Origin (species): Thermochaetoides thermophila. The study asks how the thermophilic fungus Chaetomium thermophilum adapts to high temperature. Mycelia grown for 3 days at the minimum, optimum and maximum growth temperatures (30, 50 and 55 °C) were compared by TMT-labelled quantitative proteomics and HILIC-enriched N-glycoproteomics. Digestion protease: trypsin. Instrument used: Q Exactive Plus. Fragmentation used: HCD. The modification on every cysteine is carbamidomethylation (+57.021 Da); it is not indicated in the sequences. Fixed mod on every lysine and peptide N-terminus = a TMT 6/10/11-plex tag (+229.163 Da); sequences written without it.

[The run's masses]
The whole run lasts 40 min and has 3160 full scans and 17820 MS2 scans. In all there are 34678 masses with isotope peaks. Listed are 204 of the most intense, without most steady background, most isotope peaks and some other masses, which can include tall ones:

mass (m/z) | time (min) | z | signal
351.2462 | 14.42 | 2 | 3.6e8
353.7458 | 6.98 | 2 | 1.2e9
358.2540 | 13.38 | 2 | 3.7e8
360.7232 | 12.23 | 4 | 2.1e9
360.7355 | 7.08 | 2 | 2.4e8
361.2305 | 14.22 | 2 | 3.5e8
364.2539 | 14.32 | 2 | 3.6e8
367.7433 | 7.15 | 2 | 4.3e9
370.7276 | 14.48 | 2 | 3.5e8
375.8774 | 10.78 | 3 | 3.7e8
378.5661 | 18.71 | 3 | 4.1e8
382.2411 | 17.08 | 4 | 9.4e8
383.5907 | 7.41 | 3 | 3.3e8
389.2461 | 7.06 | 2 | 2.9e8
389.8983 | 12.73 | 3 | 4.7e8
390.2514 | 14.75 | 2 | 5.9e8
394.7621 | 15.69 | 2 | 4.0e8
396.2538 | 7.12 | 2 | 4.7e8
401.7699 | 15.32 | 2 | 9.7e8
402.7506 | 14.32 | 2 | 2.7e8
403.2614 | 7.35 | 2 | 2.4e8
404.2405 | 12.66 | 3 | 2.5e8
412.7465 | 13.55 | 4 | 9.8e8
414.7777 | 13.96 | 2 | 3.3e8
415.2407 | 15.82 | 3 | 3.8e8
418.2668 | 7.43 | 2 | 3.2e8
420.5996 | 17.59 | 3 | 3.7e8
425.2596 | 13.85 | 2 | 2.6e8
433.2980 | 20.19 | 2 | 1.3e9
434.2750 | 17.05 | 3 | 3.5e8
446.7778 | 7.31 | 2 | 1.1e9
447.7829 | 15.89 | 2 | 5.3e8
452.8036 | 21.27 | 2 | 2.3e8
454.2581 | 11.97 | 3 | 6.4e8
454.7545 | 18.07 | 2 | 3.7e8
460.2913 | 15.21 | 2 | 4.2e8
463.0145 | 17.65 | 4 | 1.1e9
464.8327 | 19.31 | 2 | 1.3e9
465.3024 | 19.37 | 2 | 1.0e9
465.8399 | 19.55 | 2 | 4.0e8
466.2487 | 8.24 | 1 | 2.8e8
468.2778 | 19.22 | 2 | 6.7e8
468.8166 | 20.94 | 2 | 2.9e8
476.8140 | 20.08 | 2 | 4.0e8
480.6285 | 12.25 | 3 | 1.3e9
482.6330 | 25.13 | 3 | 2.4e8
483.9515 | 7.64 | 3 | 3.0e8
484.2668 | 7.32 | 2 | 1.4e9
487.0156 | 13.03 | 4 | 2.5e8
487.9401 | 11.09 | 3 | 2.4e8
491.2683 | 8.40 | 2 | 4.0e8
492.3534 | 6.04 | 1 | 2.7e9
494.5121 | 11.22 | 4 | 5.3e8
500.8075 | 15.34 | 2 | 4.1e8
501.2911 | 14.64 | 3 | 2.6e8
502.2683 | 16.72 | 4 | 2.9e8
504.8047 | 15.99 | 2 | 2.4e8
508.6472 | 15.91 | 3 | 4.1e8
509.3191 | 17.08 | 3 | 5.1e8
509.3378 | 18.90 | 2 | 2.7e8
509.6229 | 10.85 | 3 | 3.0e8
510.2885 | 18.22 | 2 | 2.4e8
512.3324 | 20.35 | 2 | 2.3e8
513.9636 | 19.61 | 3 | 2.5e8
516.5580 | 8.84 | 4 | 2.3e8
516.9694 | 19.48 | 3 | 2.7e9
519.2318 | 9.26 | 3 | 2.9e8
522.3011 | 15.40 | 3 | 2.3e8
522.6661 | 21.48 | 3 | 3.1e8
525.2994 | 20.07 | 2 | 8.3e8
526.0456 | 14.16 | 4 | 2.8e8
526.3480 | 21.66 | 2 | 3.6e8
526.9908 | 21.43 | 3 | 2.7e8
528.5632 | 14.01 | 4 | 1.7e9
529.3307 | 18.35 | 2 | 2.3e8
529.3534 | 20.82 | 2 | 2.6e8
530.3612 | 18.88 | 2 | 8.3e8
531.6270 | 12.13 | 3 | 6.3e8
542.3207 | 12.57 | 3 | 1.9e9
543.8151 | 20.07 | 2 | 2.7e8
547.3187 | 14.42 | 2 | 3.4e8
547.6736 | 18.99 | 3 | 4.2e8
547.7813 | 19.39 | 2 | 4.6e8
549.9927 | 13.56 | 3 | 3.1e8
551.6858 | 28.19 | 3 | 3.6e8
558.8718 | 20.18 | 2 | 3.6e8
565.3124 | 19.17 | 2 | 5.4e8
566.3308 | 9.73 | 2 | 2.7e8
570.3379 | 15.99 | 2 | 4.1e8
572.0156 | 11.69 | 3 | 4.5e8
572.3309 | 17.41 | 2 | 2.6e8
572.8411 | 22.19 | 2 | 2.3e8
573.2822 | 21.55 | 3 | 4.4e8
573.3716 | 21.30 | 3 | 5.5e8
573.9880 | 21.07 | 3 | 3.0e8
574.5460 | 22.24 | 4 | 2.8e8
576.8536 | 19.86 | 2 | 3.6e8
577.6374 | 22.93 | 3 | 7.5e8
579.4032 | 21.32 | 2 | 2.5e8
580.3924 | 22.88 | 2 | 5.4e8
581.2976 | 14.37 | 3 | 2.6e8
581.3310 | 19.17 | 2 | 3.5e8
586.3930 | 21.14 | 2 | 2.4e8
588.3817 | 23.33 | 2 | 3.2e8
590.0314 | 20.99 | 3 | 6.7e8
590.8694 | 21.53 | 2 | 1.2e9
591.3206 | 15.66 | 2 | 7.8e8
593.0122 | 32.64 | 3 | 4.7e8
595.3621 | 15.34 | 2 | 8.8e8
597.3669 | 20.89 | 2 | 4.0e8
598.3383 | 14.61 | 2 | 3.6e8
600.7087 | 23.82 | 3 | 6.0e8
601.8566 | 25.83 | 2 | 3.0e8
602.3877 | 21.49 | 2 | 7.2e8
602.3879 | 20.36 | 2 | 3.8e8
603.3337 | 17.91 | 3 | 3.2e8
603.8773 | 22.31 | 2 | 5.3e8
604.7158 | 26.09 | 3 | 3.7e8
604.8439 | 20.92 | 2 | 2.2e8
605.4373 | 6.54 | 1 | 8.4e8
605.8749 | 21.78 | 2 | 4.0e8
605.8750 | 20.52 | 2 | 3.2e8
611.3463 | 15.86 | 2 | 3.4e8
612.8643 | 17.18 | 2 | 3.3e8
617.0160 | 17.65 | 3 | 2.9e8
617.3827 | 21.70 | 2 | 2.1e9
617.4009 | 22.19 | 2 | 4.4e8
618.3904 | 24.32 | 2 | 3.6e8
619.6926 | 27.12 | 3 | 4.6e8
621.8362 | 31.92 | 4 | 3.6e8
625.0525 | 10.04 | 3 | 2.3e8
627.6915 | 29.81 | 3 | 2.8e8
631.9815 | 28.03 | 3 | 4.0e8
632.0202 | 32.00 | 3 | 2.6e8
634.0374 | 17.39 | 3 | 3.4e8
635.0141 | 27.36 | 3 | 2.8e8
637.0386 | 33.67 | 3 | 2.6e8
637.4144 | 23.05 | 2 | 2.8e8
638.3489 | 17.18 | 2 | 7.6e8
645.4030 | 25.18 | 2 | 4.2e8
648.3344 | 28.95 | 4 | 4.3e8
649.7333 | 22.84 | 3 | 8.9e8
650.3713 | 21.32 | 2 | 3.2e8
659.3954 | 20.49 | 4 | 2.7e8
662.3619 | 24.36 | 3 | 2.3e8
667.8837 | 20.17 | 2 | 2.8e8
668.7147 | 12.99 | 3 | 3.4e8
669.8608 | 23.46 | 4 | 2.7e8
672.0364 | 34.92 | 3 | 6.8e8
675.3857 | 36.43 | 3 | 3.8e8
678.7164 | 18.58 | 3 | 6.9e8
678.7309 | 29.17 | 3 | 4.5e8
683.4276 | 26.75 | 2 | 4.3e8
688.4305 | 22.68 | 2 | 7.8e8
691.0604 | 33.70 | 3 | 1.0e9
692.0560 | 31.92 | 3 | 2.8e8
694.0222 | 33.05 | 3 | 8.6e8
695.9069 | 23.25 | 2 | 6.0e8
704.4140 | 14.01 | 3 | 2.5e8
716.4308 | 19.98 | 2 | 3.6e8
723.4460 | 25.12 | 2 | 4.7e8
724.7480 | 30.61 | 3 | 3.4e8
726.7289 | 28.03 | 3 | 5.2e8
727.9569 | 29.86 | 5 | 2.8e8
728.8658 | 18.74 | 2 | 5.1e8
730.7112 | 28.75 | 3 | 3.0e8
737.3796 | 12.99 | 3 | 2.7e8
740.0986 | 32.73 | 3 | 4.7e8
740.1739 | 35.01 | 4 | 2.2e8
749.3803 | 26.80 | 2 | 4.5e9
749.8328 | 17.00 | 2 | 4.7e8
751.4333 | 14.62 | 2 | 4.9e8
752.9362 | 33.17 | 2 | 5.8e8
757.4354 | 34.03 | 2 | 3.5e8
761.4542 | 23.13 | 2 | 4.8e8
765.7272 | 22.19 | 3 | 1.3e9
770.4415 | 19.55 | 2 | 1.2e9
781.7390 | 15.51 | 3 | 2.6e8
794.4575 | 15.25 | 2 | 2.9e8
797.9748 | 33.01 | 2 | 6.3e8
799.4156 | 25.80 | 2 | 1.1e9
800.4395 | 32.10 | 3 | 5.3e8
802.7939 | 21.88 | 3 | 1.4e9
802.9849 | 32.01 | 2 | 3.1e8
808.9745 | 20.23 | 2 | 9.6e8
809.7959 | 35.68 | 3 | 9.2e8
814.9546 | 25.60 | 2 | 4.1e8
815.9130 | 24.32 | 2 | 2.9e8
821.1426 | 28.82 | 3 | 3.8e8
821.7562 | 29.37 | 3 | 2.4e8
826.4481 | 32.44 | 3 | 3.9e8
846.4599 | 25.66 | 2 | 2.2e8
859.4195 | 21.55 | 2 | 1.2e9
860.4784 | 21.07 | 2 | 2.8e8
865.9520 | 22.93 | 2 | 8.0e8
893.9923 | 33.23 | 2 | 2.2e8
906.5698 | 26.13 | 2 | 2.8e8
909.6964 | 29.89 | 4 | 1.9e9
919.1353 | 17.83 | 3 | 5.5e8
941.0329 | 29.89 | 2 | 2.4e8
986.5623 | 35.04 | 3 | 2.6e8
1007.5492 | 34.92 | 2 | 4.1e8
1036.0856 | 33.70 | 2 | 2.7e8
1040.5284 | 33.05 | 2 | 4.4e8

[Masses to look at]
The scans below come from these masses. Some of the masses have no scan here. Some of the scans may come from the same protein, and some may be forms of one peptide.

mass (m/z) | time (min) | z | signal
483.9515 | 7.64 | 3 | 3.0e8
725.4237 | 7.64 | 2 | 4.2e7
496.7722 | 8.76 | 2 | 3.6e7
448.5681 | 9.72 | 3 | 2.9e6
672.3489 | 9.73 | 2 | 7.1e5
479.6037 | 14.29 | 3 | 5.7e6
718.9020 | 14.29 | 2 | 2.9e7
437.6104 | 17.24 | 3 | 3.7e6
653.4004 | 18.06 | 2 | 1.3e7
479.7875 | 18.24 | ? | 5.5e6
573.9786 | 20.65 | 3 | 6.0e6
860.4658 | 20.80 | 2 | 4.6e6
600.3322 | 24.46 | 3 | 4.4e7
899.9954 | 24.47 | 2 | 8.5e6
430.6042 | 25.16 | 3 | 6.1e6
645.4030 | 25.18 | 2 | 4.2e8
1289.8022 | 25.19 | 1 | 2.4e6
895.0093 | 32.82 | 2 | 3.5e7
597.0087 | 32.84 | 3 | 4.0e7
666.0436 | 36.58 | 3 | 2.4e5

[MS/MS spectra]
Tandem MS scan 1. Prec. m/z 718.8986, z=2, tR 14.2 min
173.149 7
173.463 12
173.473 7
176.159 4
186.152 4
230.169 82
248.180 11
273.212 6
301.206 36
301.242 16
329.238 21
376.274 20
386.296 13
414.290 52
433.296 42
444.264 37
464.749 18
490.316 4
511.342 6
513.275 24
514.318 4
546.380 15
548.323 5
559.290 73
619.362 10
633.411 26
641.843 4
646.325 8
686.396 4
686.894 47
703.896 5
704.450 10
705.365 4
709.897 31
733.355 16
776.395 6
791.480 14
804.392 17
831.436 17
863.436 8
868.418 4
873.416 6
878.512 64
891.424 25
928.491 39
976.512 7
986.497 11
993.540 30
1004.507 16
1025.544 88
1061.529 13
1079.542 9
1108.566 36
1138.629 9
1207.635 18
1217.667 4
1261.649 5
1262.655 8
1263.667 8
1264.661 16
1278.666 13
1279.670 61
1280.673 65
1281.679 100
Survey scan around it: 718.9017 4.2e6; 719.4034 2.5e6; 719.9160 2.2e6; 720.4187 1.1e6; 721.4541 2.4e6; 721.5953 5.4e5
Rank 1: VDDSSASIGK - secure, 99%
Protein: glycine--tRNA ligase (CTHT_0023340, G0S4S3, Chaetomium thermophilum)
Assignments:
173.149 7 unknown
173.463 12 unknown
173.473 7 unknown
176.159 4 unknown
186.152 4 unknown
230.169 82 tag ion
248.180 11 unknown
273.212 6 unknown
301.206 36 unknown
301.242 16 a(1)
329.238 21 b(1)
376.274 20 y(1)
386.296 13 unknown
414.290 52 unknown
433.296 42 y(2)
444.264 37 b(2)
464.749 18 unknown
490.316 4 unknown
511.342 6 unknown
513.275 24 unknown
514.318 4 unknown
546.380 15 y(3)
548.323 5 unknown
559.290 73 b(3)
619.362 10 unknown
633.411 26 y(4)
641.843 4 unknown
646.325 8 b(4)
686.396 4 unknown
686.894 47 unknown
703.896 5 unknown
704.450 10 y(5)
705.365 4 a(5)
709.897 31 precursor-H2O 2+
733.355 16 b(5)
776.395 6 a(6)
791.480 14 y(6)
804.392 17 b(6)
831.436 17 unknown
863.436 8 unknown
868.418 4 unknown
873.416 6 b(7)-H2O
878.512 64 y(7)
891.424 25 b(7)
928.491 39 unknown
976.512 7 y(8)-NH3
986.497 11 b(8)-H2O
993.540 30 y(8)
1004.507 16 b(8)
1025.544 88 unknown
1061.529 13 b(9)
1079.542 9 unknown
1108.566 36 y(9)
1138.629 9 unknown
1207.635 18 unknown
1217.667 4 unknown
1261.649 5 unknown
1262.655 8 unknown
1263.667 8 unknown
1264.661 16 unknown
1278.666 13 unknown
1279.670 61 unknown
1280.673 65 unknown
1281.679 100 unknown

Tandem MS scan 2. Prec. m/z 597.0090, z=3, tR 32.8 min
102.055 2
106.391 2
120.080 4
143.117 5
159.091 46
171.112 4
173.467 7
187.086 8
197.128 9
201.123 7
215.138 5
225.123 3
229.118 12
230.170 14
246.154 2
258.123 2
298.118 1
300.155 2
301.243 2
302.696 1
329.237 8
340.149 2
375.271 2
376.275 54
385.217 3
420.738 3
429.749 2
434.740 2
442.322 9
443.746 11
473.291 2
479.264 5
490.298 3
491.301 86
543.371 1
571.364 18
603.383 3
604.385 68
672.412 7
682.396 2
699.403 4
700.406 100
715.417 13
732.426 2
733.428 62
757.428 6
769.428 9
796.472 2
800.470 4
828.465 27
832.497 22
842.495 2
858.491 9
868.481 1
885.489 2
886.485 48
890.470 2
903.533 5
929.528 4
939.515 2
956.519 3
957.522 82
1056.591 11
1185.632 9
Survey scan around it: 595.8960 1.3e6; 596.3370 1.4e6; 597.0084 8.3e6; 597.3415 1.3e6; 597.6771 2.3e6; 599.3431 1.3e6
Rank 1: VIEEWAVEIDK - secure, 99%
Protein: glycine--tRNA ligase (CTHT_0023340, G0S4S3, Chaetomium thermophilum)
Assignments:
102.055 2 imm(E)
106.391 2 unknown
120.080 4 unknown
143.117 5 internal AV-CO
159.091 46 imm(W)
171.112 4 internal AV
173.467 7 unknown
187.086 8 unknown
197.128 9 unknown
201.123 7 internal VE-CO
215.138 5 unknown
225.123 3 unknown
229.118 12 internal VE
230.170 14 tag ion
246.154 2 y(2) 2+
258.123 2 internal WA
298.118 1 unknown
300.155 2 internal AVE
301.243 2 a(1)
302.696 1 y(3) 2+
329.237 8 b(1)
340.149 2 unknown
375.271 2 unknown
376.275 54 y(1)
385.217 3 unknown
420.738 3 unknown
429.749 2 unknown
434.740 2 unknown
442.322 9 b(2)
443.746 11 unknown
473.291 2 y(2)-H2O
479.264 5 unknown
490.298 3 unknown
491.301 86 y(2)
543.371 1 a(3)
571.364 18 b(3)
603.383 3 unknown
604.385 68 y(3)
672.412 7 a(4)
682.396 2 b(4)-H2O
699.403 4 unknown
700.406 100 b(4)
715.417 13 y(4)-H2O
732.426 2 unknown
733.428 62 y(4)
757.428 6 unknown
769.428 9 unknown
796.472 2 unknown
800.470 4 unknown
828.465 27 unknown
832.497 22 y(5)
842.495 2 unknown
858.491 9 a(5)
868.481 1 b(5)-H2O
885.489 2 unknown
886.485 48 b(5)
890.470 2 unknown
903.533 5 y(6)
929.528 4 a(6)
939.515 2 b(6)-H2O
956.519 3 unknown
957.522 82 b(6)
1056.591 11 b(7)
1185.632 9 b(8)

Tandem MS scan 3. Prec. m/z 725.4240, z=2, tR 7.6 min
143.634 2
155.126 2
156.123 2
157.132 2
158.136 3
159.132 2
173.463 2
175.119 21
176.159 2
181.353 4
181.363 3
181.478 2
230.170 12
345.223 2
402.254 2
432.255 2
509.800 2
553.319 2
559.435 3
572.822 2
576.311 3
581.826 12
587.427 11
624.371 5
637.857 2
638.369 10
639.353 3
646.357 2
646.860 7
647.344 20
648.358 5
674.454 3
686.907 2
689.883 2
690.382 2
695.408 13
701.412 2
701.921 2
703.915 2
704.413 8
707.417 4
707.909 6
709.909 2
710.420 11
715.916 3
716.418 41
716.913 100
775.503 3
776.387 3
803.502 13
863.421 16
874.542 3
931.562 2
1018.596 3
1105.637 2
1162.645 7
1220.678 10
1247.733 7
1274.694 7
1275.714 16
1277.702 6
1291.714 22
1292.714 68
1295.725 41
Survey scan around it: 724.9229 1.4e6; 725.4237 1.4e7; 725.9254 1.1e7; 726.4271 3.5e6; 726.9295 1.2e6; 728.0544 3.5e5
Rank 1: KSEAGSSGIR - secure, 99%
Protein: Dynein light chain (CTHT_0058240, G0SCS3, Chaetomium thermophilum)
Assignments:
143.634 2 unknown
155.126 2 unknown
156.123 2 unknown
157.132 2 unknown
158.136 3 unknown
159.132 2 unknown
173.463 2 unknown
175.119 21 y(1)
176.159 2 unknown
181.353 4 unknown
181.363 3 unknown
181.478 2 unknown
230.170 12 tag ion
345.223 2 y(3)
402.254 2 unknown
432.255 2 y(4)
509.800 2 b(6) 2+
553.319 2 b(7) 2+
559.435 3 a(1)
572.822 2 b(8)-H2O 2+
576.311 3 y(6)
581.826 12 b(8) 2+
587.427 11 b(1)
624.371 5 unknown
637.857 2 unknown
638.369 10 b(9) 2+
639.353 3 unknown
646.357 2 unknown
646.860 7 unknown
647.344 20 y(7)
648.358 5 unknown
674.454 3 b(2)
686.907 2 unknown
689.883 2 unknown
690.382 2 unknown
695.408 13 unknown
701.412 2 unknown
701.921 2 unknown
703.915 2 unknown
704.413 8 unknown
707.417 4 unknown
707.909 6 unknown
709.909 2 unknown
710.420 11 unknown
715.916 3 unknown
716.418 41 precursor-H2O 2+
716.913 100 precursor-NH3 2+
775.503 3 a(3)
776.387 3 y(8)
803.502 13 b(3)
863.421 16 y(9)
874.542 3 b(4)
931.562 2 b(5)
1018.596 3 b(6)
1105.637 2 b(7)
1162.645 7 b(8)
1220.678 10 unknown
1247.733 7 a(9)
1274.694 7 unknown
1275.714 16 b(9)
1277.702 6 unknown
1291.714 22 unknown
1292.714 68 unknown
1295.725 41 unknown

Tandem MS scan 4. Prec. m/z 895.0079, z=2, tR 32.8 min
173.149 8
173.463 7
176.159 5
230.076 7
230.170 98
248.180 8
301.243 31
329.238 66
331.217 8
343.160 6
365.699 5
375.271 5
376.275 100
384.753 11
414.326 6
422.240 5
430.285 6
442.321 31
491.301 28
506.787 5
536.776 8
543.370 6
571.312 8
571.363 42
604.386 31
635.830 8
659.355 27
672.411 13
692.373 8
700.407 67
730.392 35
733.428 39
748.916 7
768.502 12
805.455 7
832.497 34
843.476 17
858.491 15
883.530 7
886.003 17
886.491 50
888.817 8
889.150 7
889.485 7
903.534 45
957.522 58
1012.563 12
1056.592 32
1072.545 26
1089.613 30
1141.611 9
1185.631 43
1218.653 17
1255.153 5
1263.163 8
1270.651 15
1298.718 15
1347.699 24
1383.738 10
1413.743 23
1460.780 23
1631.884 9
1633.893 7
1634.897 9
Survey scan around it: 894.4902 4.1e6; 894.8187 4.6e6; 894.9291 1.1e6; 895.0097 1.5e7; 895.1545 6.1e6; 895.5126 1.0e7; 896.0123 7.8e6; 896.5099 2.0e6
Same neutral mass as scan 2, at another charge and at about the same time. Recurring here: that scan's b(7), b(8), y(1), y(2), y(3), y(4), y(5) and y(6).
Rank 1: VIEEWAVEIDK - secure, 99%
Protein: glycine--tRNA ligase (CTHT_0023340, G0S4S3, Chaetomium thermophilum)
Assignments:
173.149 8 unknown
173.463 7 unknown
176.159 5 unknown
230.076 7 unknown
230.170 98 tag ion
248.180 8 unknown
301.243 31 a(1)
329.238 66 b(1)
331.217 8 unknown
343.160 6 unknown
365.699 5 unknown
375.271 5 unknown
376.275 100 y(1)
384.753 11 unknown
414.326 6 a(2)
422.240 5 unknown
430.285 6 unknown
442.321 31 b(2)
491.301 28 y(2)
506.787 5 unknown
536.776 8 unknown
543.370 6 a(3)
571.312 8 unknown
571.363 42 b(3)
604.386 31 y(3)
635.830 8 unknown
659.355 27 unknown
672.411 13 a(4)
692.373 8 unknown
700.407 67 b(4)
730.392 35 unknown
733.428 39 y(4)
748.916 7 unknown
768.502 12 unknown
805.455 7 unknown
832.497 34 y(5)
843.476 17 unknown
858.491 15 a(5)
883.530 7 unknown
886.003 17 precursor-H2O 2+
886.491 50 b(5)
888.817 8 unknown
889.150 7 unknown
889.485 7 unknown
903.534 45 y(6)
957.522 58 b(6)
1012.563 12 unknown
1056.592 32 b(7)
1072.545 26 unknown
1089.613 30 y(7)
1141.611 9 unknown
1185.631 43 b(8)
1218.653 17 y(8)
1255.153 5 unknown
1263.163 8 unknown
1270.651 15 unknown
1298.718 15 b(9)
1347.699 24 y(9)
1383.738 10 unknown
1413.743 23 b(10)
1460.780 23 y(10)
1631.884 9 unknown
1633.893 7 unknown
1634.897 9 unknown

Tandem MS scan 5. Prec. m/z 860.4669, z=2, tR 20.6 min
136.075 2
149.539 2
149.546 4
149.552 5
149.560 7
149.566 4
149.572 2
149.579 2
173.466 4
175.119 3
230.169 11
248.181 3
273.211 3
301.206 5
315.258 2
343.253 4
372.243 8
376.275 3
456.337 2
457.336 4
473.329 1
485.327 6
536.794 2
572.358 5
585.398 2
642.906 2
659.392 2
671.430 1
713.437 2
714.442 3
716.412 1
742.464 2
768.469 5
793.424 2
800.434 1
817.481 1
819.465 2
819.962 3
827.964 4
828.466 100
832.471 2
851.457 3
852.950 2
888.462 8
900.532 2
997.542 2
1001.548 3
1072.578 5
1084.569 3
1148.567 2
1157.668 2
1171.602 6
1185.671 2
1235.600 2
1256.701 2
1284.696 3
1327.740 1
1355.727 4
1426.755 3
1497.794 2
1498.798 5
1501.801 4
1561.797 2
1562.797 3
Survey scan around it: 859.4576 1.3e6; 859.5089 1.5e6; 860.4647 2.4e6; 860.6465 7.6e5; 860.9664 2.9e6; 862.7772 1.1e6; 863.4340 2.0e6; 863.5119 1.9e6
Rank 1: AALSSGGDLAIAAM(+15.99)AR - secure, 99%
Protein: pyridoxal 5'-phosphate synthase (glutamine hydrolyzing) (CTHT_0037170, G0S7V9, Chaetomium thermophilum)
Assignments:
136.075 2 unknown
149.539 2 unknown
149.546 4 unknown
149.552 5 unknown
149.560 7 unknown
149.566 4 unknown
149.572 2 unknown
149.579 2 unknown
173.466 4 unknown
175.119 3 y(1)
230.169 11 tag ion
248.181 3 unknown
273.211 3 a(1)
301.206 5 b(1)
315.258 2 unknown
343.253 4 unknown
372.243 8 b(2)
376.275 3 unknown
456.337 2 unknown
457.336 4 a(3)
473.329 1 unknown
485.327 6 b(3)
536.794 2 unknown
572.358 5 b(4)
585.398 2 unknown
642.906 2 unknown
659.392 2 b(5)
671.430 1 unknown
713.437 2 unknown
714.442 3 unknown
716.412 1 b(6)
742.464 2 unknown
768.469 5 y(8)-CH4SO
793.424 2 unknown
800.434 1 unknown
817.481 1 unknown
819.465 2 unknown
819.962 3 unknown
827.964 4 unknown
828.466 100 precursor-CH4SO 2+
832.471 2 y(8)
851.457 3 precursor-H2O 2+
852.950 2 unknown
888.462 8 b(8)
900.532 2 unknown
997.542 2 y(11)-CH4SO
1001.548 3 b(9)
1072.578 5 b(10)
1084.569 3 y(12)-CH4SO
1148.567 2 y(12)
1157.668 2 a(11)
1171.602 6 y(13)-CH4SO
1185.671 2 b(11)
1235.600 2 y(13)
1256.701 2 b(12)
1284.696 3 unknown
1327.740 1 b(13)
1355.727 4 y(15)-CH4SO
1426.755 3 unknown
1497.794 2 unknown
1498.798 5 unknown
1501.801 4 unknown
1561.797 2 unknown
1562.797 3 unknown

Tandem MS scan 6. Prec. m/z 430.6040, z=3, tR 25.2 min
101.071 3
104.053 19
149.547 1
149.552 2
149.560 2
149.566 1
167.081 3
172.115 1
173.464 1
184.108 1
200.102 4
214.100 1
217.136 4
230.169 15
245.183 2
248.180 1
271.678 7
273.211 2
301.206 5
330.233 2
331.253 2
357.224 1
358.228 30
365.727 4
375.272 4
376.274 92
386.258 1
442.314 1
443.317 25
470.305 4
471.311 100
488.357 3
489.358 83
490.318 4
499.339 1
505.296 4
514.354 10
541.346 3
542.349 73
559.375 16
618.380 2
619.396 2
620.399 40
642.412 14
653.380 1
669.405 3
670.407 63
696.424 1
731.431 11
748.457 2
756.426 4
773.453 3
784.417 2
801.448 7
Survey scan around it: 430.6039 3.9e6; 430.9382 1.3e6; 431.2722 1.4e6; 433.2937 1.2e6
Rank 1: AGLAQMLK - secure, 99%
Protein: pyridoxal 5'-phosphate synthase (glutamine hydrolyzing) (CTHT_0037170, G0S7V9, Chaetomium thermophilum)
Assignments:
101.071 3 imm(Q)
104.053 19 imm(M)
149.547 1 unknown
149.552 2 unknown
149.560 2 unknown
149.566 1 unknown
167.081 3 unknown
172.115 1 unknown
173.464 1 unknown
184.108 1 unknown
200.102 4 internal AQ
214.100 1 unknown
217.136 4 unknown
230.169 15 tag ion
245.183 2 y(2) 2+
248.180 1 unknown
271.678 7 unknown
273.211 2 a(1)
301.206 5 b(1)
330.233 2 a(2)
331.253 2 unknown
357.224 1 unknown
358.228 30 b(2)
365.727 4 unknown
375.272 4 unknown
376.274 92 y(1)
386.258 1 unknown
442.314 1 unknown
443.317 25 a(3)
470.305 4 unknown
471.311 100 b(3)
488.357 3 unknown
489.358 83 y(2)
490.318 4 unknown
499.339 1 unknown
505.296 4 unknown
514.354 10 a(4)
541.346 3 unknown
542.349 73 b(4)
559.375 16 unknown
618.380 2 unknown
619.396 2 unknown
620.399 40 y(3)
642.412 14 a(5)
653.380 1 b(5)-NH3
669.405 3 unknown
670.407 63 b(5)
696.424 1 unknown
731.431 11 y(4)-NH3
748.457 2 y(4)
756.426 4 unknown
773.453 3 a(6)
784.417 2 b(6)-NH3
801.448 7 b(6)

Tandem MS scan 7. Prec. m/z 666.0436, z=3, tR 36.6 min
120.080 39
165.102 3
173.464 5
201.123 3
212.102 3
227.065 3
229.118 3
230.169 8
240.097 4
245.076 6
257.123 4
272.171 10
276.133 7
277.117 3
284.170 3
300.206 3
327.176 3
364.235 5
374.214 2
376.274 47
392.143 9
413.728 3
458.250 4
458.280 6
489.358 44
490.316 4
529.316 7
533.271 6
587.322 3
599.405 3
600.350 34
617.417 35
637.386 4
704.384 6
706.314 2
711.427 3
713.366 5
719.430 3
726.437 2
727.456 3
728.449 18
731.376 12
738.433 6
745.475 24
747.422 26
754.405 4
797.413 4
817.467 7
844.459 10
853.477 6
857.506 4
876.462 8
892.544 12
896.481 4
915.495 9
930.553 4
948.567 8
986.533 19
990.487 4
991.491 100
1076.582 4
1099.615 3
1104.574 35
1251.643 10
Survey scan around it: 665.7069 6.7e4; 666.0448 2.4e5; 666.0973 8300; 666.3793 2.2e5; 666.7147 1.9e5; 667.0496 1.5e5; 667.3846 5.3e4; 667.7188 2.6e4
Rank 1: LDAAFEDLFQQLK - secure, 99%
Protein: Lon protease homolog 2, peroxisomal (CTHT_0033370, G0S5R7, Chaetomium thermophilum)
Assignments:
120.080 39 imm(F)
165.102 3 unknown
173.464 5 unknown
201.123 3 internal DL-CO
212.102 3 unknown
227.065 3 internal ED-H2O
229.118 3 internal DL
230.169 8 tag ion
240.097 4 unknown
245.076 6 internal ED
257.123 4 internal QQ
272.171 10 unknown
276.133 7 internal FQ
277.117 3 internal FE
284.170 3 unknown
300.206 3 unknown
327.176 3 unknown
364.235 5 unknown
374.214 2 unknown
376.274 47 y(1)
392.143 9 internal FED
413.728 3 unknown
458.250 4 unknown
458.280 6 b(2)
489.358 44 y(2)
490.316 4 unknown
529.316 7 b(3)
533.271 6 unknown
587.322 3 unknown
599.405 3 y(3)-H2O
600.350 34 b(4)
617.417 35 y(3)
637.386 4 unknown
704.384 6 unknown
706.314 2 unknown
711.427 3 unknown
713.366 5 unknown
719.430 3 a(5)
726.437 2 unknown
727.456 3 unknown
728.449 18 y(4)-NH3
731.376 12 unknown
738.433 6 unknown
745.475 24 y(4)
747.422 26 b(5)
754.405 4 unknown
797.413 4 unknown
817.467 7 unknown
844.459 10 unknown
853.477 6 unknown
857.506 4 unknown
876.462 8 b(6)
892.544 12 y(5)
896.481 4 unknown
915.495 9 unknown
930.553 4 unknown
948.567 8 unknown
986.533 19 unknown
990.487 4 unknown
991.491 100 b(7)
1076.582 4 a(8)
1099.615 3 unknown
1104.574 35 b(8)
1251.643 10 b(9)

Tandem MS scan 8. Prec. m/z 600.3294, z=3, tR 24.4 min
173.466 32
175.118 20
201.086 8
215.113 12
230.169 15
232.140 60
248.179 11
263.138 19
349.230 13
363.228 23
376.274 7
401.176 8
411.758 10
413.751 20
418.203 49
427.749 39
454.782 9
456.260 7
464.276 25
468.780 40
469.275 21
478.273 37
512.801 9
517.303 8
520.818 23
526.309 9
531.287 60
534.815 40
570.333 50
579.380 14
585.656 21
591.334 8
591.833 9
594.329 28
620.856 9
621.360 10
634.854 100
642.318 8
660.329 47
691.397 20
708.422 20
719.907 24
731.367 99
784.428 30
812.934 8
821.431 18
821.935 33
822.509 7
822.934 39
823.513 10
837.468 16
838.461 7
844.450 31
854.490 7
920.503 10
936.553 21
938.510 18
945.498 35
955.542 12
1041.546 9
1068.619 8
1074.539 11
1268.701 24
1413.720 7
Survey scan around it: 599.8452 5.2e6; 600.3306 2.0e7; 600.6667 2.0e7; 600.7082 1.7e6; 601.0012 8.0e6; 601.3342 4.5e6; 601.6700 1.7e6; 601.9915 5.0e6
Rank 1: RPIEETLAEIGEGR - secure, 99%
Protein: NADH-ubiquinone oxidoreductase-like protein (CTHT_0016630, G0S2B3, Chaetomium thermophilum)
Assignments:
173.466 32 unknown
175.118 20 y(1)
201.086 8 internal AE
215.113 12 y(2)-NH3
230.169 15 tag ion
232.140 60 y(2)
248.179 11 unknown
263.138 19 unknown
349.230 13 unknown
363.228 23 b(4) 2+
376.274 7 unknown
401.176 8 y(4)-NH3
411.758 10 unknown
413.751 20 unknown
418.203 49 y(4)
427.749 39 b(5) 2+
454.782 9 unknown
456.260 7 unknown
464.276 25 unknown
468.780 40 unknown
469.275 21 unknown
478.273 37 b(6) 2+
512.801 9 unknown
517.303 8 unknown
520.818 23 unknown
526.309 9 unknown
531.287 60 y(5)
534.815 40 b(7) 2+
570.333 50 b(8) 2+
579.380 14 b(3)-NH3
585.656 21 unknown
591.334 8 unknown
591.833 9 unknown
594.329 28 precursor-H2O 3+
620.856 9 unknown
621.360 10 unknown
634.854 100 b(9) 2+
642.318 8 y(6)-H2O
660.329 47 y(6)
691.397 20 b(10) 2+
708.422 20 b(4)-NH3
719.907 24 b(11) 2+
731.367 99 y(7)
784.428 30 b(12) 2+
812.934 8 b(13) 2+
821.431 18 unknown
821.935 33 unknown
822.509 7 unknown
822.934 39 unknown
823.513 10 unknown
837.468 16 b(5)-NH3
838.461 7 unknown
844.450 31 y(8)
854.490 7 b(5)
920.503 10 unknown
936.553 21 unknown
938.510 18 b(6)-NH3
945.498 35 y(9)
955.542 12 b(6)
1041.546 9 unknown
1068.619 8 b(7)
1074.539 11 y(10)
1268.701 24 b(9)
1413.720 7 y(13)

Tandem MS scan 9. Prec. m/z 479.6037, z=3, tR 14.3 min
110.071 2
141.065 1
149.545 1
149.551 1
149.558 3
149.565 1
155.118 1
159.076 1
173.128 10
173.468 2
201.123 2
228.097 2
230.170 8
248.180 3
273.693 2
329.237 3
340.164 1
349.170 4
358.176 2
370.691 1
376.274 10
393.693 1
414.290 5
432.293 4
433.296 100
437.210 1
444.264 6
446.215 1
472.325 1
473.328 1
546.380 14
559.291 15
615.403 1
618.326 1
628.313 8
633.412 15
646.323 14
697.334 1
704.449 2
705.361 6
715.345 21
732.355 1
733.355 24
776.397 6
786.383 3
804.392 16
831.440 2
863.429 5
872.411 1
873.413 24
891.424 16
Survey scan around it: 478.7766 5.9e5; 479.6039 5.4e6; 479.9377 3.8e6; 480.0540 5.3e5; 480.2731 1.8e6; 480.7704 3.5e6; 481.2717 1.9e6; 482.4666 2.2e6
Same neutral mass as scan 1, in a different charge state and at about the same time. The peaks in common include scan 1's b(5), b(6), b(7), y(1), y(2), y(3), y(4) and y(5).
Rank 1: VDDSSASIGK - secure, 99%
Protein: glycine--tRNA ligase (CTHT_0023340, G0S4S3, Chaetomium thermophilum)
Assignments:
110.071 2 unknown
141.065 1 internal SA-H2O
149.545 1 unknown
149.551 1 unknown
149.558 3 unknown
149.565 1 unknown
155.118 1 unknown
159.076 1 internal SA
173.128 10 internal SI-CO
173.468 2 unknown
201.123 2 internal SI
228.097 2 unknown
230.170 8 tag ion
248.180 3 unknown
273.693 2 y(3) 2+
329.237 3 b(1)
340.164 1 unknown
349.170 4 unknown
358.176 2 unknown
370.691 1 unknown
376.274 10 y(1)
393.693 1 unknown
414.290 5 unknown
432.293 4 unknown
433.296 100 y(2)
437.210 1 unknown
444.264 6 b(2)
446.215 1 unknown
472.325 1 unknown
473.328 1 unknown
546.380 14 y(3)
559.291 15 b(3)
615.403 1 y(4)-H2O
618.326 1 a(4)
628.313 8 b(4)-H2O
633.412 15 y(4)
646.323 14 b(4)
697.334 1 unknown
704.449 2 y(5)
705.361 6 a(5)
715.345 21 b(5)-H2O
732.355 1 unknown
733.355 24 b(5)
776.397 6 a(6)
786.383 3 b(6)-H2O
804.392 16 b(6)
831.440 2 unknown
863.429 5 a(7)
872.411 1 unknown
873.413 24 b(7)-H2O
891.424 16 b(7)

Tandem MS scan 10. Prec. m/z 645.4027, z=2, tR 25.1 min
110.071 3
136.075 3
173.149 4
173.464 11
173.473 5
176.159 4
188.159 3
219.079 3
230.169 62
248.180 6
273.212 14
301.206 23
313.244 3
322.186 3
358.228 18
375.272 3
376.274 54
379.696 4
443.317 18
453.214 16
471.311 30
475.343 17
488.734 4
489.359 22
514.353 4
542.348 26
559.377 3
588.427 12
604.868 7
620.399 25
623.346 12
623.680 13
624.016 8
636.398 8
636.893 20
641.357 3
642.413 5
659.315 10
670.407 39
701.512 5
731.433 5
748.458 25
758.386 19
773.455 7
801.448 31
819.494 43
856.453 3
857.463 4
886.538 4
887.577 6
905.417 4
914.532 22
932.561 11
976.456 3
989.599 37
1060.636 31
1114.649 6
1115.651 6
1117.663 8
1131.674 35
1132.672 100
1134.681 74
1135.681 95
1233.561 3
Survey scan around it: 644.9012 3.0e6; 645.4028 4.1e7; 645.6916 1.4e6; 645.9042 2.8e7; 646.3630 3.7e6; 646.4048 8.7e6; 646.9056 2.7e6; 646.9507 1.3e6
Same neutral mass as scan 6, in a different charge state and at about the same time. Recurring here: scan 6's b(3), b(4), b(5), b(6), y(1), y(2), y(3) and y(4).
Rank 1: AGLAQMLK - secure, 99%
Protein: pyridoxal 5'-phosphate synthase (glutamine hydrolyzing) (CTHT_0037170, G0S7V9, Chaetomium thermophilum)
Assignments:
110.071 3 unknown
136.075 3 unknown
173.149 4 unknown
173.464 11 unknown
173.473 5 unknown
176.159 4 unknown
188.159 3 unknown
219.079 3 unknown
230.169 62 tag ion
248.180 6 unknown
273.212 14 a(1)
301.206 23 b(1)
313.244 3 unknown
322.186 3 unknown
358.228 18 b(2)
375.272 3 unknown
376.274 54 y(1)
379.696 4 unknown
443.317 18 a(3)
453.214 16 unknown
471.311 30 b(3)
475.343 17 unknown
488.734 4 unknown
489.359 22 y(2)
514.353 4 a(4)
542.348 26 b(4)
559.377 3 unknown
588.427 12 unknown
604.868 7 unknown
620.399 25 y(3)
623.346 12 unknown
623.680 13 unknown
624.016 8 unknown
636.398 8 precursor-H2O 2+
636.893 20 precursor-NH3 2+
641.357 3 unknown
642.413 5 a(5)
659.315 10 unknown
670.407 39 b(5)
701.512 5 unknown
731.433 5 y(4)-NH3
748.458 25 y(4)
758.386 19 unknown
773.455 7 a(6)
801.448 31 b(6)
819.494 43 y(5)
856.453 3 unknown
857.463 4 unknown
886.538 4 a(7)
887.577 6 unknown
905.417 4 unknown
914.532 22 b(7)
932.561 11 unknown
976.456 3 unknown
989.599 37 y(7)
1060.636 31 unknown
1114.649 6 unknown
1115.651 6 unknown
1117.663 8 unknown
1131.674 35 unknown
1132.672 100 unknown
1134.681 74 unknown
1135.681 95 unknown
1233.561 3 unknown

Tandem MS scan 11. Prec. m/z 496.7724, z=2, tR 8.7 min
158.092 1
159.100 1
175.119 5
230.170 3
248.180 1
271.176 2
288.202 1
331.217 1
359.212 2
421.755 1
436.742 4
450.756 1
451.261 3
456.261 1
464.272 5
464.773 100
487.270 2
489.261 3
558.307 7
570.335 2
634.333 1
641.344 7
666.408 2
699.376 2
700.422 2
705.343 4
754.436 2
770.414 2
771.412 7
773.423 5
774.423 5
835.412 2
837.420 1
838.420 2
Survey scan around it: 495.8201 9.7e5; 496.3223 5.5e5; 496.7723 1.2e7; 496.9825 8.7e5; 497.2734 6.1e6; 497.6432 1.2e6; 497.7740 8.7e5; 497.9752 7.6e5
Rank 1: EGAAM(+15.99)IR - probable, 90%
Protein: pyridoxal 5'-phosphate synthase (glutamine hydrolyzing) (CTHT_0037170, G0S7V9, Chaetomium thermophilum)
Assignments:
158.092 1 y(1)-NH3
159.100 1 unknown
175.119 5 y(1)
230.170 3 tag ion
248.180 1 unknown
271.176 2 y(2)-NH3
288.202 1 y(2)
331.217 1 a(1)
359.212 2 b(1)
421.755 1 unknown
436.742 4 unknown
450.756 1 unknown
451.261 3 unknown
456.261 1 unknown
464.272 5 unknown
464.773 100 precursor-CH4SO 2+
487.270 2 b(3)
489.261 3 unknown
558.307 7 b(4)
570.335 2 y(6)-CH4SO
634.333 1 y(6)
641.344 7 b(5)-CH4SO
666.408 2 unknown
699.376 2 unknown
700.422 2 unknown
705.343 4 b(5)
754.436 2 unknown
770.414 2 unknown
771.412 7 unknown
773.423 5 unknown
774.423 5 unknown
835.412 2 unknown
837.420 1 unknown
838.420 2 unknown

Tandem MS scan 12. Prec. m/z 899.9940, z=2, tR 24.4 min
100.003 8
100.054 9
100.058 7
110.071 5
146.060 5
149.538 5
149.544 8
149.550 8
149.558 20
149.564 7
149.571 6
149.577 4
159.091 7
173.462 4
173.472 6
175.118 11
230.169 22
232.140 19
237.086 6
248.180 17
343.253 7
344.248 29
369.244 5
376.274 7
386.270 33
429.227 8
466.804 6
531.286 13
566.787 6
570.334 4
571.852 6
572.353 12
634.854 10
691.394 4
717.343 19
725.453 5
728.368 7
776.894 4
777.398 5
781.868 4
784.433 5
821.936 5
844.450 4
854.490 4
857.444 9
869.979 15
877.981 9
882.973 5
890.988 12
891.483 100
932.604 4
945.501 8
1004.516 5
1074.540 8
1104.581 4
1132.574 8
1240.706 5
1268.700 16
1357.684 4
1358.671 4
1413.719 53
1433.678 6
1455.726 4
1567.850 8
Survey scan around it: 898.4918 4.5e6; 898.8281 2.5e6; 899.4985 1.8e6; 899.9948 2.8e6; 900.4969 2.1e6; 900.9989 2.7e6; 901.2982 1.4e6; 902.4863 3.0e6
Same neutral mass as scan 8, in a different charge state and at about the same time. The peaks in common include scan 8's b(12) 2+, y(1), y(2), y(5), y(8), y(9), y(10) and y(13).
Rank 1: RPIEETLAEIGEGR - secure, 99%
Protein: NADH-ubiquinone oxidoreductase-like protein (CTHT_0016630, G0S2B3, Chaetomium thermophilum)
Assignments:
100.003 8 unknown
100.054 9 unknown
100.058 7 unknown
110.071 5 unknown
146.060 5 unknown
149.538 5 unknown
149.544 8 unknown
149.550 8 unknown
149.558 20 unknown
149.564 7 unknown
149.571 6 unknown
149.577 4 unknown
159.091 7 unknown
173.462 4 unknown
173.472 6 unknown
175.118 11 y(1)
230.169 22 tag ion
232.140 19 y(2)
237.086 6 unknown
248.180 17 unknown
343.253 7 unknown
344.248 29 unknown
369.244 5 unknown
376.274 7 unknown
386.270 33 b(1)
429.227 8 unknown
466.804 6 unknown
531.286 13 y(5)
566.787 6 unknown
570.334 4 b(8) 2+
571.852 6 unknown
572.353 12 unknown
634.854 10 b(9) 2+
691.394 4 b(10) 2+
717.343 19 unknown
725.453 5 b(4)
728.368 7 unknown
776.894 4 unknown
777.398 5 unknown
781.868 4 unknown
784.433 5 b(12) 2+
821.936 5 unknown
844.450 4 y(8)
854.490 4 b(5)
857.444 9 unknown
869.979 15 unknown
877.981 9 unknown
882.973 5 unknown
890.988 12 precursor-H2O 2+
891.483 100 precursor-NH3 2+
932.604 4 unknown
945.501 8 y(9)
1004.516 5 unknown
1074.540 8 y(10)
1104.581 4 unknown
1132.574 8 unknown
1240.706 5 a(9)
1268.700 16 b(9)
1357.684 4 unknown
1358.671 4 unknown
1413.719 53 y(13)
1433.678 6 unknown
1455.726 4 unknown
1567.850 8 b(12)

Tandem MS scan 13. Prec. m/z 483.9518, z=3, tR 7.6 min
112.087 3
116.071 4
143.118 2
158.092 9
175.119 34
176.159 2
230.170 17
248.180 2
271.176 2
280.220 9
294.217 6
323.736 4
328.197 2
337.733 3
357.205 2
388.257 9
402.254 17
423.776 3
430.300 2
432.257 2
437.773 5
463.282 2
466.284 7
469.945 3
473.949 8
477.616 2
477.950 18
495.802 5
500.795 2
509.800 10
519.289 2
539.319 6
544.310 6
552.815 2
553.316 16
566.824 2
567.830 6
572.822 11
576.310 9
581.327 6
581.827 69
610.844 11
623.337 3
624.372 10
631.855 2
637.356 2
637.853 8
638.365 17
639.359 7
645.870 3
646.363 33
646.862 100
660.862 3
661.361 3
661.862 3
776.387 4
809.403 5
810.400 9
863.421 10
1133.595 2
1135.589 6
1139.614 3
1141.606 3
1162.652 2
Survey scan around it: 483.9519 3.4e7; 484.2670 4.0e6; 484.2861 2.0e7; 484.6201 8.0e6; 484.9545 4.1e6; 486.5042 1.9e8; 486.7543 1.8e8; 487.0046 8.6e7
Same neutral mass as scan 3, at another charge and at about the same time. Shared peaks include that scan's b(8), b(8) 2+, b(9) 2+, y(1), y(4), y(6), y(8) and y(9).
Rank 1: KSEAGSSGIR - secure, 99%
Protein: Dynein light chain (CTHT_0058240, G0SCS3, Chaetomium thermophilum)
Assignments:
112.087 3 imm(R-NH3)
116.071 4 unknown
143.118 2 unknown
158.092 9 y(1)-NH3
175.119 34 y(1)
176.159 2 unknown
230.170 17 tag ion
248.180 2 unknown
271.176 2 y(2)-NH3
280.220 9 unknown
294.217 6 b(1) 2+
323.736 4 unknown
328.197 2 y(3)-NH3
337.733 3 b(2) 2+
357.205 2 unknown
388.257 9 unknown
402.254 17 b(3) 2+
423.776 3 unknown
430.300 2 unknown
432.257 2 y(4)
437.773 5 b(4) 2+
463.282 2 unknown
466.284 7 b(5) 2+
469.945 3 unknown
473.949 8 unknown
477.616 2 unknown
477.950 18 precursor-H2O 3+
495.802 5 unknown
500.795 2 b(6)-H2O 2+
509.800 10 b(6) 2+
519.289 2 y(5)
539.319 6 unknown
544.310 6 b(7)-H2O 2+
552.815 2 unknown
553.316 16 b(7) 2+
566.824 2 unknown
567.830 6 unknown
572.822 11 b(8)-H2O 2+
576.310 9 y(6)
581.327 6 unknown
581.827 69 b(8) 2+
610.844 11 unknown
623.337 3 unknown
624.372 10 unknown
631.855 2 unknown
637.356 2 unknown
637.853 8 unknown
638.365 17 b(9) 2+
639.359 7 unknown
645.870 3 unknown
646.363 33 unknown
646.862 100 unknown
660.862 3 unknown
661.361 3 unknown
661.862 3 unknown
776.387 4 y(8)
809.403 5 unknown
810.400 9 unknown
863.421 10 y(9)
1133.595 2 unknown
1135.589 6 unknown
1139.614 3 unknown
1141.606 3 unknown
1162.652 2 b(8)

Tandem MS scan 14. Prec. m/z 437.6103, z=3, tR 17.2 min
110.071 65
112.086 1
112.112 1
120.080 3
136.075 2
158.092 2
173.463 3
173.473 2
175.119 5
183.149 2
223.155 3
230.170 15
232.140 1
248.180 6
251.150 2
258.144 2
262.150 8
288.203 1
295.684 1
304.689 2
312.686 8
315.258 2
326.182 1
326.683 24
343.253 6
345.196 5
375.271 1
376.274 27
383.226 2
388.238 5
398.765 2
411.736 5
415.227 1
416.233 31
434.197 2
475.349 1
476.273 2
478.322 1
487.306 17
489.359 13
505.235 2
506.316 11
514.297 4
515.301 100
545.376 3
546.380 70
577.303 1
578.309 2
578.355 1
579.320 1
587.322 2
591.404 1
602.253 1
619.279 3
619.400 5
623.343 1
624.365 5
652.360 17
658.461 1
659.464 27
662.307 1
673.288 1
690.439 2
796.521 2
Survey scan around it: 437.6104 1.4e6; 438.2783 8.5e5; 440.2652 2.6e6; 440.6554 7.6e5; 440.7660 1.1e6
Rank 1: DAVHLGLK - secure, 99%
Protein: NADH-ubiquinone oxidoreductase-like protein (CTHT_0016630, G0S2B3, Chaetomium thermophilum)
Assignments:
110.071 65 imm(H)
112.086 1 unknown
112.112 1 unknown
120.080 3 unknown
136.075 2 unknown
158.092 2 unknown
173.463 3 unknown
173.473 2 unknown
175.119 5 unknown
183.149 2 unknown
223.155 3 internal HL-CO
230.170 15 tag ion
232.140 1 unknown
248.180 6 unknown
251.150 2 internal HL
258.144 2 unknown
262.150 8 unknown
288.203 1 unknown
295.684 1 unknown
304.689 2 unknown
312.686 8 unknown
315.258 2 unknown
326.182 1 unknown
326.683 24 b(4) 2+
343.253 6 unknown
345.196 5 b(1)
375.271 1 unknown
376.274 27 y(1)
383.226 2 b(5) 2+
388.238 5 a(2)
398.765 2 y(5) 2+
411.736 5 b(6) 2+
415.227 1 unknown
416.233 31 b(2)
434.197 2 unknown
475.349 1 unknown
476.273 2 unknown
478.322 1 unknown
487.306 17 a(3)
489.359 13 y(2)
505.235 2 unknown
506.316 11 unknown
514.297 4 unknown
515.301 100 b(3)
545.376 3 unknown
546.380 70 y(3)
577.303 1 unknown
578.309 2 unknown
578.355 1 unknown
579.320 1 unknown
587.322 2 unknown
591.404 1 unknown
602.253 1 unknown
619.279 3 unknown
619.400 5 unknown
623.343 1 unknown
624.365 5 a(4)
652.360 17 b(4)
658.461 1 unknown
659.464 27 y(4)
662.307 1 unknown
673.288 1 unknown
690.439 2 unknown
796.521 2 y(5)

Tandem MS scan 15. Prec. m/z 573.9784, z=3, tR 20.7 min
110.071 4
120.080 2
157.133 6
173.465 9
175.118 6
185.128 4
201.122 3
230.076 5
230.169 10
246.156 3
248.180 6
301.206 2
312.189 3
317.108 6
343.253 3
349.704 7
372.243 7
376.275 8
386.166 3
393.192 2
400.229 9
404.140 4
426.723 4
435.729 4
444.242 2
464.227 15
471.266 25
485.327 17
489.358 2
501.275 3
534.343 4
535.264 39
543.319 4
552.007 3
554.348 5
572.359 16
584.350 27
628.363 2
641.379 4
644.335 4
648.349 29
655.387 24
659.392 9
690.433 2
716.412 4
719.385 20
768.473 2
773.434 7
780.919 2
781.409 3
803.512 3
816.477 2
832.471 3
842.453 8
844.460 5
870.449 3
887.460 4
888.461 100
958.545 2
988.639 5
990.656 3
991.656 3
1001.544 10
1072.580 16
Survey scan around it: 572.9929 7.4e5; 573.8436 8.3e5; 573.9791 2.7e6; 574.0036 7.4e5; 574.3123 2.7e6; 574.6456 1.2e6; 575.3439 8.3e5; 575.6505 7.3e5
The same neutral mass as scan 5, in a different charge state and at about the same time. The peaks in common include that scan's b(4), b(5), b(6), b(8), b(9), b(10), y(1) and y(8).
Rank 1: AALSSGGDLAIAAM(+15.99)AR - secure, 99%
Protein: pyridoxal 5'-phosphate synthase (glutamine hydrolyzing) (CTHT_0037170, G0S7V9, Chaetomium thermophilum)
Assignments:
110.071 4 unknown
120.080 2 unknown
157.133 6 internal AL-CO
173.465 9 unknown
175.118 6 y(1)
185.128 4 internal AL
201.122 3 internal LS
230.076 5 internal GGD
230.169 10 tag ion
246.156 3 y(2)
248.180 6 unknown
301.206 2 b(1)
312.189 3 unknown
317.108 6 internal SGGD
343.253 3 unknown
349.704 7 unknown
372.243 7 b(2)
376.275 8 unknown
386.166 3 unknown
393.192 2 y(3)
400.229 9 y(4)-CH4SO
404.140 4 unknown
426.723 4 unknown
435.729 4 unknown
444.242 2 unknown
464.227 15 y(4)
471.266 25 y(5)-CH4SO
485.327 17 b(3)
489.358 2 unknown
501.275 3 unknown
534.343 4 unknown
535.264 39 y(5)
543.319 4 unknown
552.007 3 unknown
554.348 5 b(4)-H2O
572.359 16 b(4)
584.350 27 y(6)-CH4SO
628.363 2 unknown
641.379 4 b(5)-H2O
644.335 4 unknown
648.349 29 y(6)
655.387 24 y(7)-CH4SO
659.392 9 b(5)
690.433 2 unknown
716.412 4 b(6)
719.385 20 y(7)
768.473 2 y(8)-CH4SO
773.434 7 b(7)
780.919 2 unknown
781.409 3 unknown
803.512 3 unknown
816.477 2 unknown
832.471 3 y(8)
842.453 8 unknown
844.460 5 unknown
870.449 3 b(8)-H2O
887.460 4 unknown
888.461 100 b(8)
958.545 2 unknown
988.639 5 unknown
990.656 3 unknown
991.656 3 unknown
1001.544 10 b(9)
1072.580 16 b(10)

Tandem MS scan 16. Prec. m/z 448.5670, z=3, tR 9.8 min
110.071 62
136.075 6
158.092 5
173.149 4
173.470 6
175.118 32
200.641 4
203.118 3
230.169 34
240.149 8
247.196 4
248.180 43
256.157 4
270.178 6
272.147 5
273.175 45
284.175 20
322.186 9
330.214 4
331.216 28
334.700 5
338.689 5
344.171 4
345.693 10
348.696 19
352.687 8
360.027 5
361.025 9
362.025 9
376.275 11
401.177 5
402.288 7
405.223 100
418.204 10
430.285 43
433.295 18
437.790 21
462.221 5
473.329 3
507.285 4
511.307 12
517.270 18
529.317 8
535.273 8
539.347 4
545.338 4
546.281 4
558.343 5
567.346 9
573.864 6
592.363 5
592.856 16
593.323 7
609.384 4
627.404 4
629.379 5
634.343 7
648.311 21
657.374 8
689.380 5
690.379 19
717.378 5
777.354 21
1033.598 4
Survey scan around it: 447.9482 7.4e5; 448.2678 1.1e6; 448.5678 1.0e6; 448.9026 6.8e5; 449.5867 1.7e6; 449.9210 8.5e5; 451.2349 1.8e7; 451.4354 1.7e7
Rank 1: TVHEMVQDR - secure, 99%
Protein: DNA-directed RNA polymerases I, II, and III subunit RPABC1 (CTHT_0030140, G0S3P6, Chaetomium thermophilum)
Assignments:
110.071 62 imm(H)
136.075 6 unknown
158.092 5 y(1)-NH3
173.149 4 unknown
173.470 6 unknown
175.118 32 y(1)
200.641 4 unknown
203.118 3 unknown
230.169 34 tag ion
240.149 8 unknown
247.196 4 unknown
248.180 43 unknown
256.157 4 unknown
270.178 6 unknown
272.147 5 unknown
273.175 45 unknown
284.175 20 b(3) 2+
322.186 9 unknown
330.214 4 unknown
331.216 28 b(1)
334.700 5 unknown
338.689 5 unknown
344.171 4 unknown
345.693 10 unknown
348.696 19 b(4) 2+
352.687 8 unknown
360.027 5 unknown
361.025 9 unknown
362.025 9 unknown
376.275 11 unknown
401.177 5 y(3)-NH3
402.288 7 a(2)
405.223 100 unknown
418.204 10 y(3)
430.285 43 b(2)
433.295 18 unknown
437.790 21 unknown
462.221 5 unknown
473.329 3 unknown
507.285 4 unknown
511.307 12 unknown
517.270 18 y(4)
529.317 8 unknown
535.273 8 unknown
539.347 4 a(3)
545.338 4 unknown
546.281 4 unknown
558.343 5 unknown
567.346 9 b(3)
573.864 6 unknown
592.363 5 unknown
592.856 16 unknown
593.323 7 unknown
609.384 4 unknown
627.404 4 unknown
629.379 5 unknown
634.343 7 unknown
648.311 21 y(5)
657.374 8 unknown
689.380 5 unknown
690.379 19 unknown
717.378 5 unknown
777.354 21 y(6)
1033.598 4 unknown

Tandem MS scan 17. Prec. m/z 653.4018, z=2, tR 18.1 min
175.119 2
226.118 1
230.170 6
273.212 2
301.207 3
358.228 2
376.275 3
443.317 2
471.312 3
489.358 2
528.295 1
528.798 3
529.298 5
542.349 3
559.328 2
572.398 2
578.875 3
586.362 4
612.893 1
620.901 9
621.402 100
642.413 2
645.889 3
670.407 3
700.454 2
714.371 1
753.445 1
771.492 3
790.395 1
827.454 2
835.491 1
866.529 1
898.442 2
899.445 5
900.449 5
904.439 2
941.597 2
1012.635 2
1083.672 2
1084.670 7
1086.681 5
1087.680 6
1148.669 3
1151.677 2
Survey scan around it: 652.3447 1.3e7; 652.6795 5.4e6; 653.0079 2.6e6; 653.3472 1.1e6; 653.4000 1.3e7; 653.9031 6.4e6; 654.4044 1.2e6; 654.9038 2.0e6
Against scan 10, the neutral mass is about 16.00 Da heavier. Recurring here: scan 10's b(1), b(2), b(3), b(4), b(5), y(1) and y(2). Moved by the same mass: that scan's y(5) to 835.49.
Rank 1: AGLAQM(+15.99)LK - probable, 90%
Protein: pyridoxal 5'-phosphate synthase (glutamine hydrolyzing) (CTHT_0037170, G0S7V9, Chaetomium thermophilum)
Assignments:
175.119 2 unknown
226.118 1 unknown
230.170 6 tag ion
273.212 2 a(1)
301.207 3 b(1)
358.228 2 b(2)
376.275 3 y(1)
443.317 2 a(3)
471.312 3 b(3)
489.358 2 y(2)
528.295 1 unknown
528.798 3 unknown
529.298 5 unknown
542.349 3 b(4)
559.328 2 unknown
572.398 2 y(3)-CH4SO
578.875 3 unknown
586.362 4 unknown
612.893 1 unknown
620.901 9 unknown
621.402 100 precursor-CH4SO 2+
642.413 2 a(5)
645.889 3 unknown
670.407 3 b(5)
700.454 2 y(4)-CH4SO
714.371 1 unknown
753.445 1 b(6)-CH4SO
771.492 3 y(5)-CH4SO
790.395 1 unknown
827.454 2 unknown
835.491 1 y(5)
866.529 1 b(7)-CH4SO
898.442 2 unknown
899.445 5 unknown
900.449 5 unknown
904.439 2 unknown
941.597 2 y(7)-CH4SO
1012.635 2 unknown
1083.672 2 unknown
1084.670 7 unknown
1086.681 5 unknown
1087.680 6 unknown
1148.669 3 unknown
1151.677 2 unknown

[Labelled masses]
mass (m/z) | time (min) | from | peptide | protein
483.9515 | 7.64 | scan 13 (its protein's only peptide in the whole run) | KSEAGSSGIR | Dynein light chain (G0SCS3) (rests on one peptide)
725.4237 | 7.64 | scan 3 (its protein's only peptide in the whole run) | KSEAGSSGIR | Dynein light chain (G0SCS3) (rests on one peptide)
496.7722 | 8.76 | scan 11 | EGAAM(+15.99)IR | pyridoxal 5'-phosphate synthase (glutamine hydrolyzing) (G0S7V9)
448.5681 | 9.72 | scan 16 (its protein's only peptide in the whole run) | TVHEMVQDR | DNA-directed RNA polymerases I, II, and III subunit RPABC1 (G0S3P6) (rests on one peptide)
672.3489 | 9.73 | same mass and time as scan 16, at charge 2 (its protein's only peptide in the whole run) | TVHEMVQDR | DNA-directed RNA polymerases I, II, and III subunit RPABC1 (G0S3P6) (rests on one peptide)
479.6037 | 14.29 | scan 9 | VDDSSASIGK | glycine--tRNA ligase (G0S4S3)
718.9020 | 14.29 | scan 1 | VDDSSASIGK | glycine--tRNA ligase (G0S4S3)
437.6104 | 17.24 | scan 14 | DAVHLGLK | NADH-ubiquinone oxidoreductase-like protein (G0S2B3)
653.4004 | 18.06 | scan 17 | AGLAQM(+15.99)LK | pyridoxal 5'-phosphate synthase (glutamine hydrolyzing) (G0S7V9)
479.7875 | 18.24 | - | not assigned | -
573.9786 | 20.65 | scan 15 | AALSSGGDLAIAAM(+15.99)AR | pyridoxal 5'-phosphate synthase (glutamine hydrolyzing) (G0S7V9)
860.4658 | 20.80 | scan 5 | AALSSGGDLAIAAM(+15.99)AR | pyridoxal 5'-phosphate synthase (glutamine hydrolyzing) (G0S7V9)
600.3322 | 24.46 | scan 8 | RPIEETLAEIGEGR | NADH-ubiquinone oxidoreductase-like protein (G0S2B3)
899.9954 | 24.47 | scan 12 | RPIEETLAEIGEGR | NADH-ubiquinone oxidoreductase-like protein (G0S2B3)
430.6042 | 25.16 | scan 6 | AGLAQMLK | pyridoxal 5'-phosphate synthase (glutamine hydrolyzing) (G0S7V9)
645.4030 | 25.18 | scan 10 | AGLAQMLK | pyridoxal 5'-phosphate synthase (glutamine hydrolyzing) (G0S7V9)
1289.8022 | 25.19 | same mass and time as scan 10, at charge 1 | AGLAQMLK | pyridoxal 5'-phosphate synthase (glutamine hydrolyzing) (G0S7V9)
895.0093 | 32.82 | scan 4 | VIEEWAVEIDK | glycine--tRNA ligase (G0S4S3)
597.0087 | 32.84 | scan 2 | VIEEWAVEIDK | glycine--tRNA ligase (G0S4S3)
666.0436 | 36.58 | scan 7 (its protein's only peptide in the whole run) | LDAAFEDLFQQLK | Lon protease homolog 2, peroxisomal (G0S5R7) (rests on one peptide)

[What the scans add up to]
- Scans 1, 2, 4 and 9: 2 peptides of glycine--tRNA ligase (CTHT_0023340, G0S4S3, Chaetomium thermophilum). These scans cover residues 415-425 and 577-586 of its 664 residues.
- Scans 5, 6, 10, 11, 15 and 17: 3 peptides of pyridoxal 5'-phosphate synthase (glutamine hydrolyzing) (CTHT_0037170, G0S7V9, Chaetomium thermophilum). These scans cover residues 21-28, 151-157 and 186-201 of its 312 residues.
- Scans 8, 12 and 14: 2 peptides of NADH-ubiquinone oxidoreductase-like protein (CTHT_0016630, G0S2B3, Chaetomium thermophilum). These scans cover residues 15-22 and 153-166 of its 199 residues.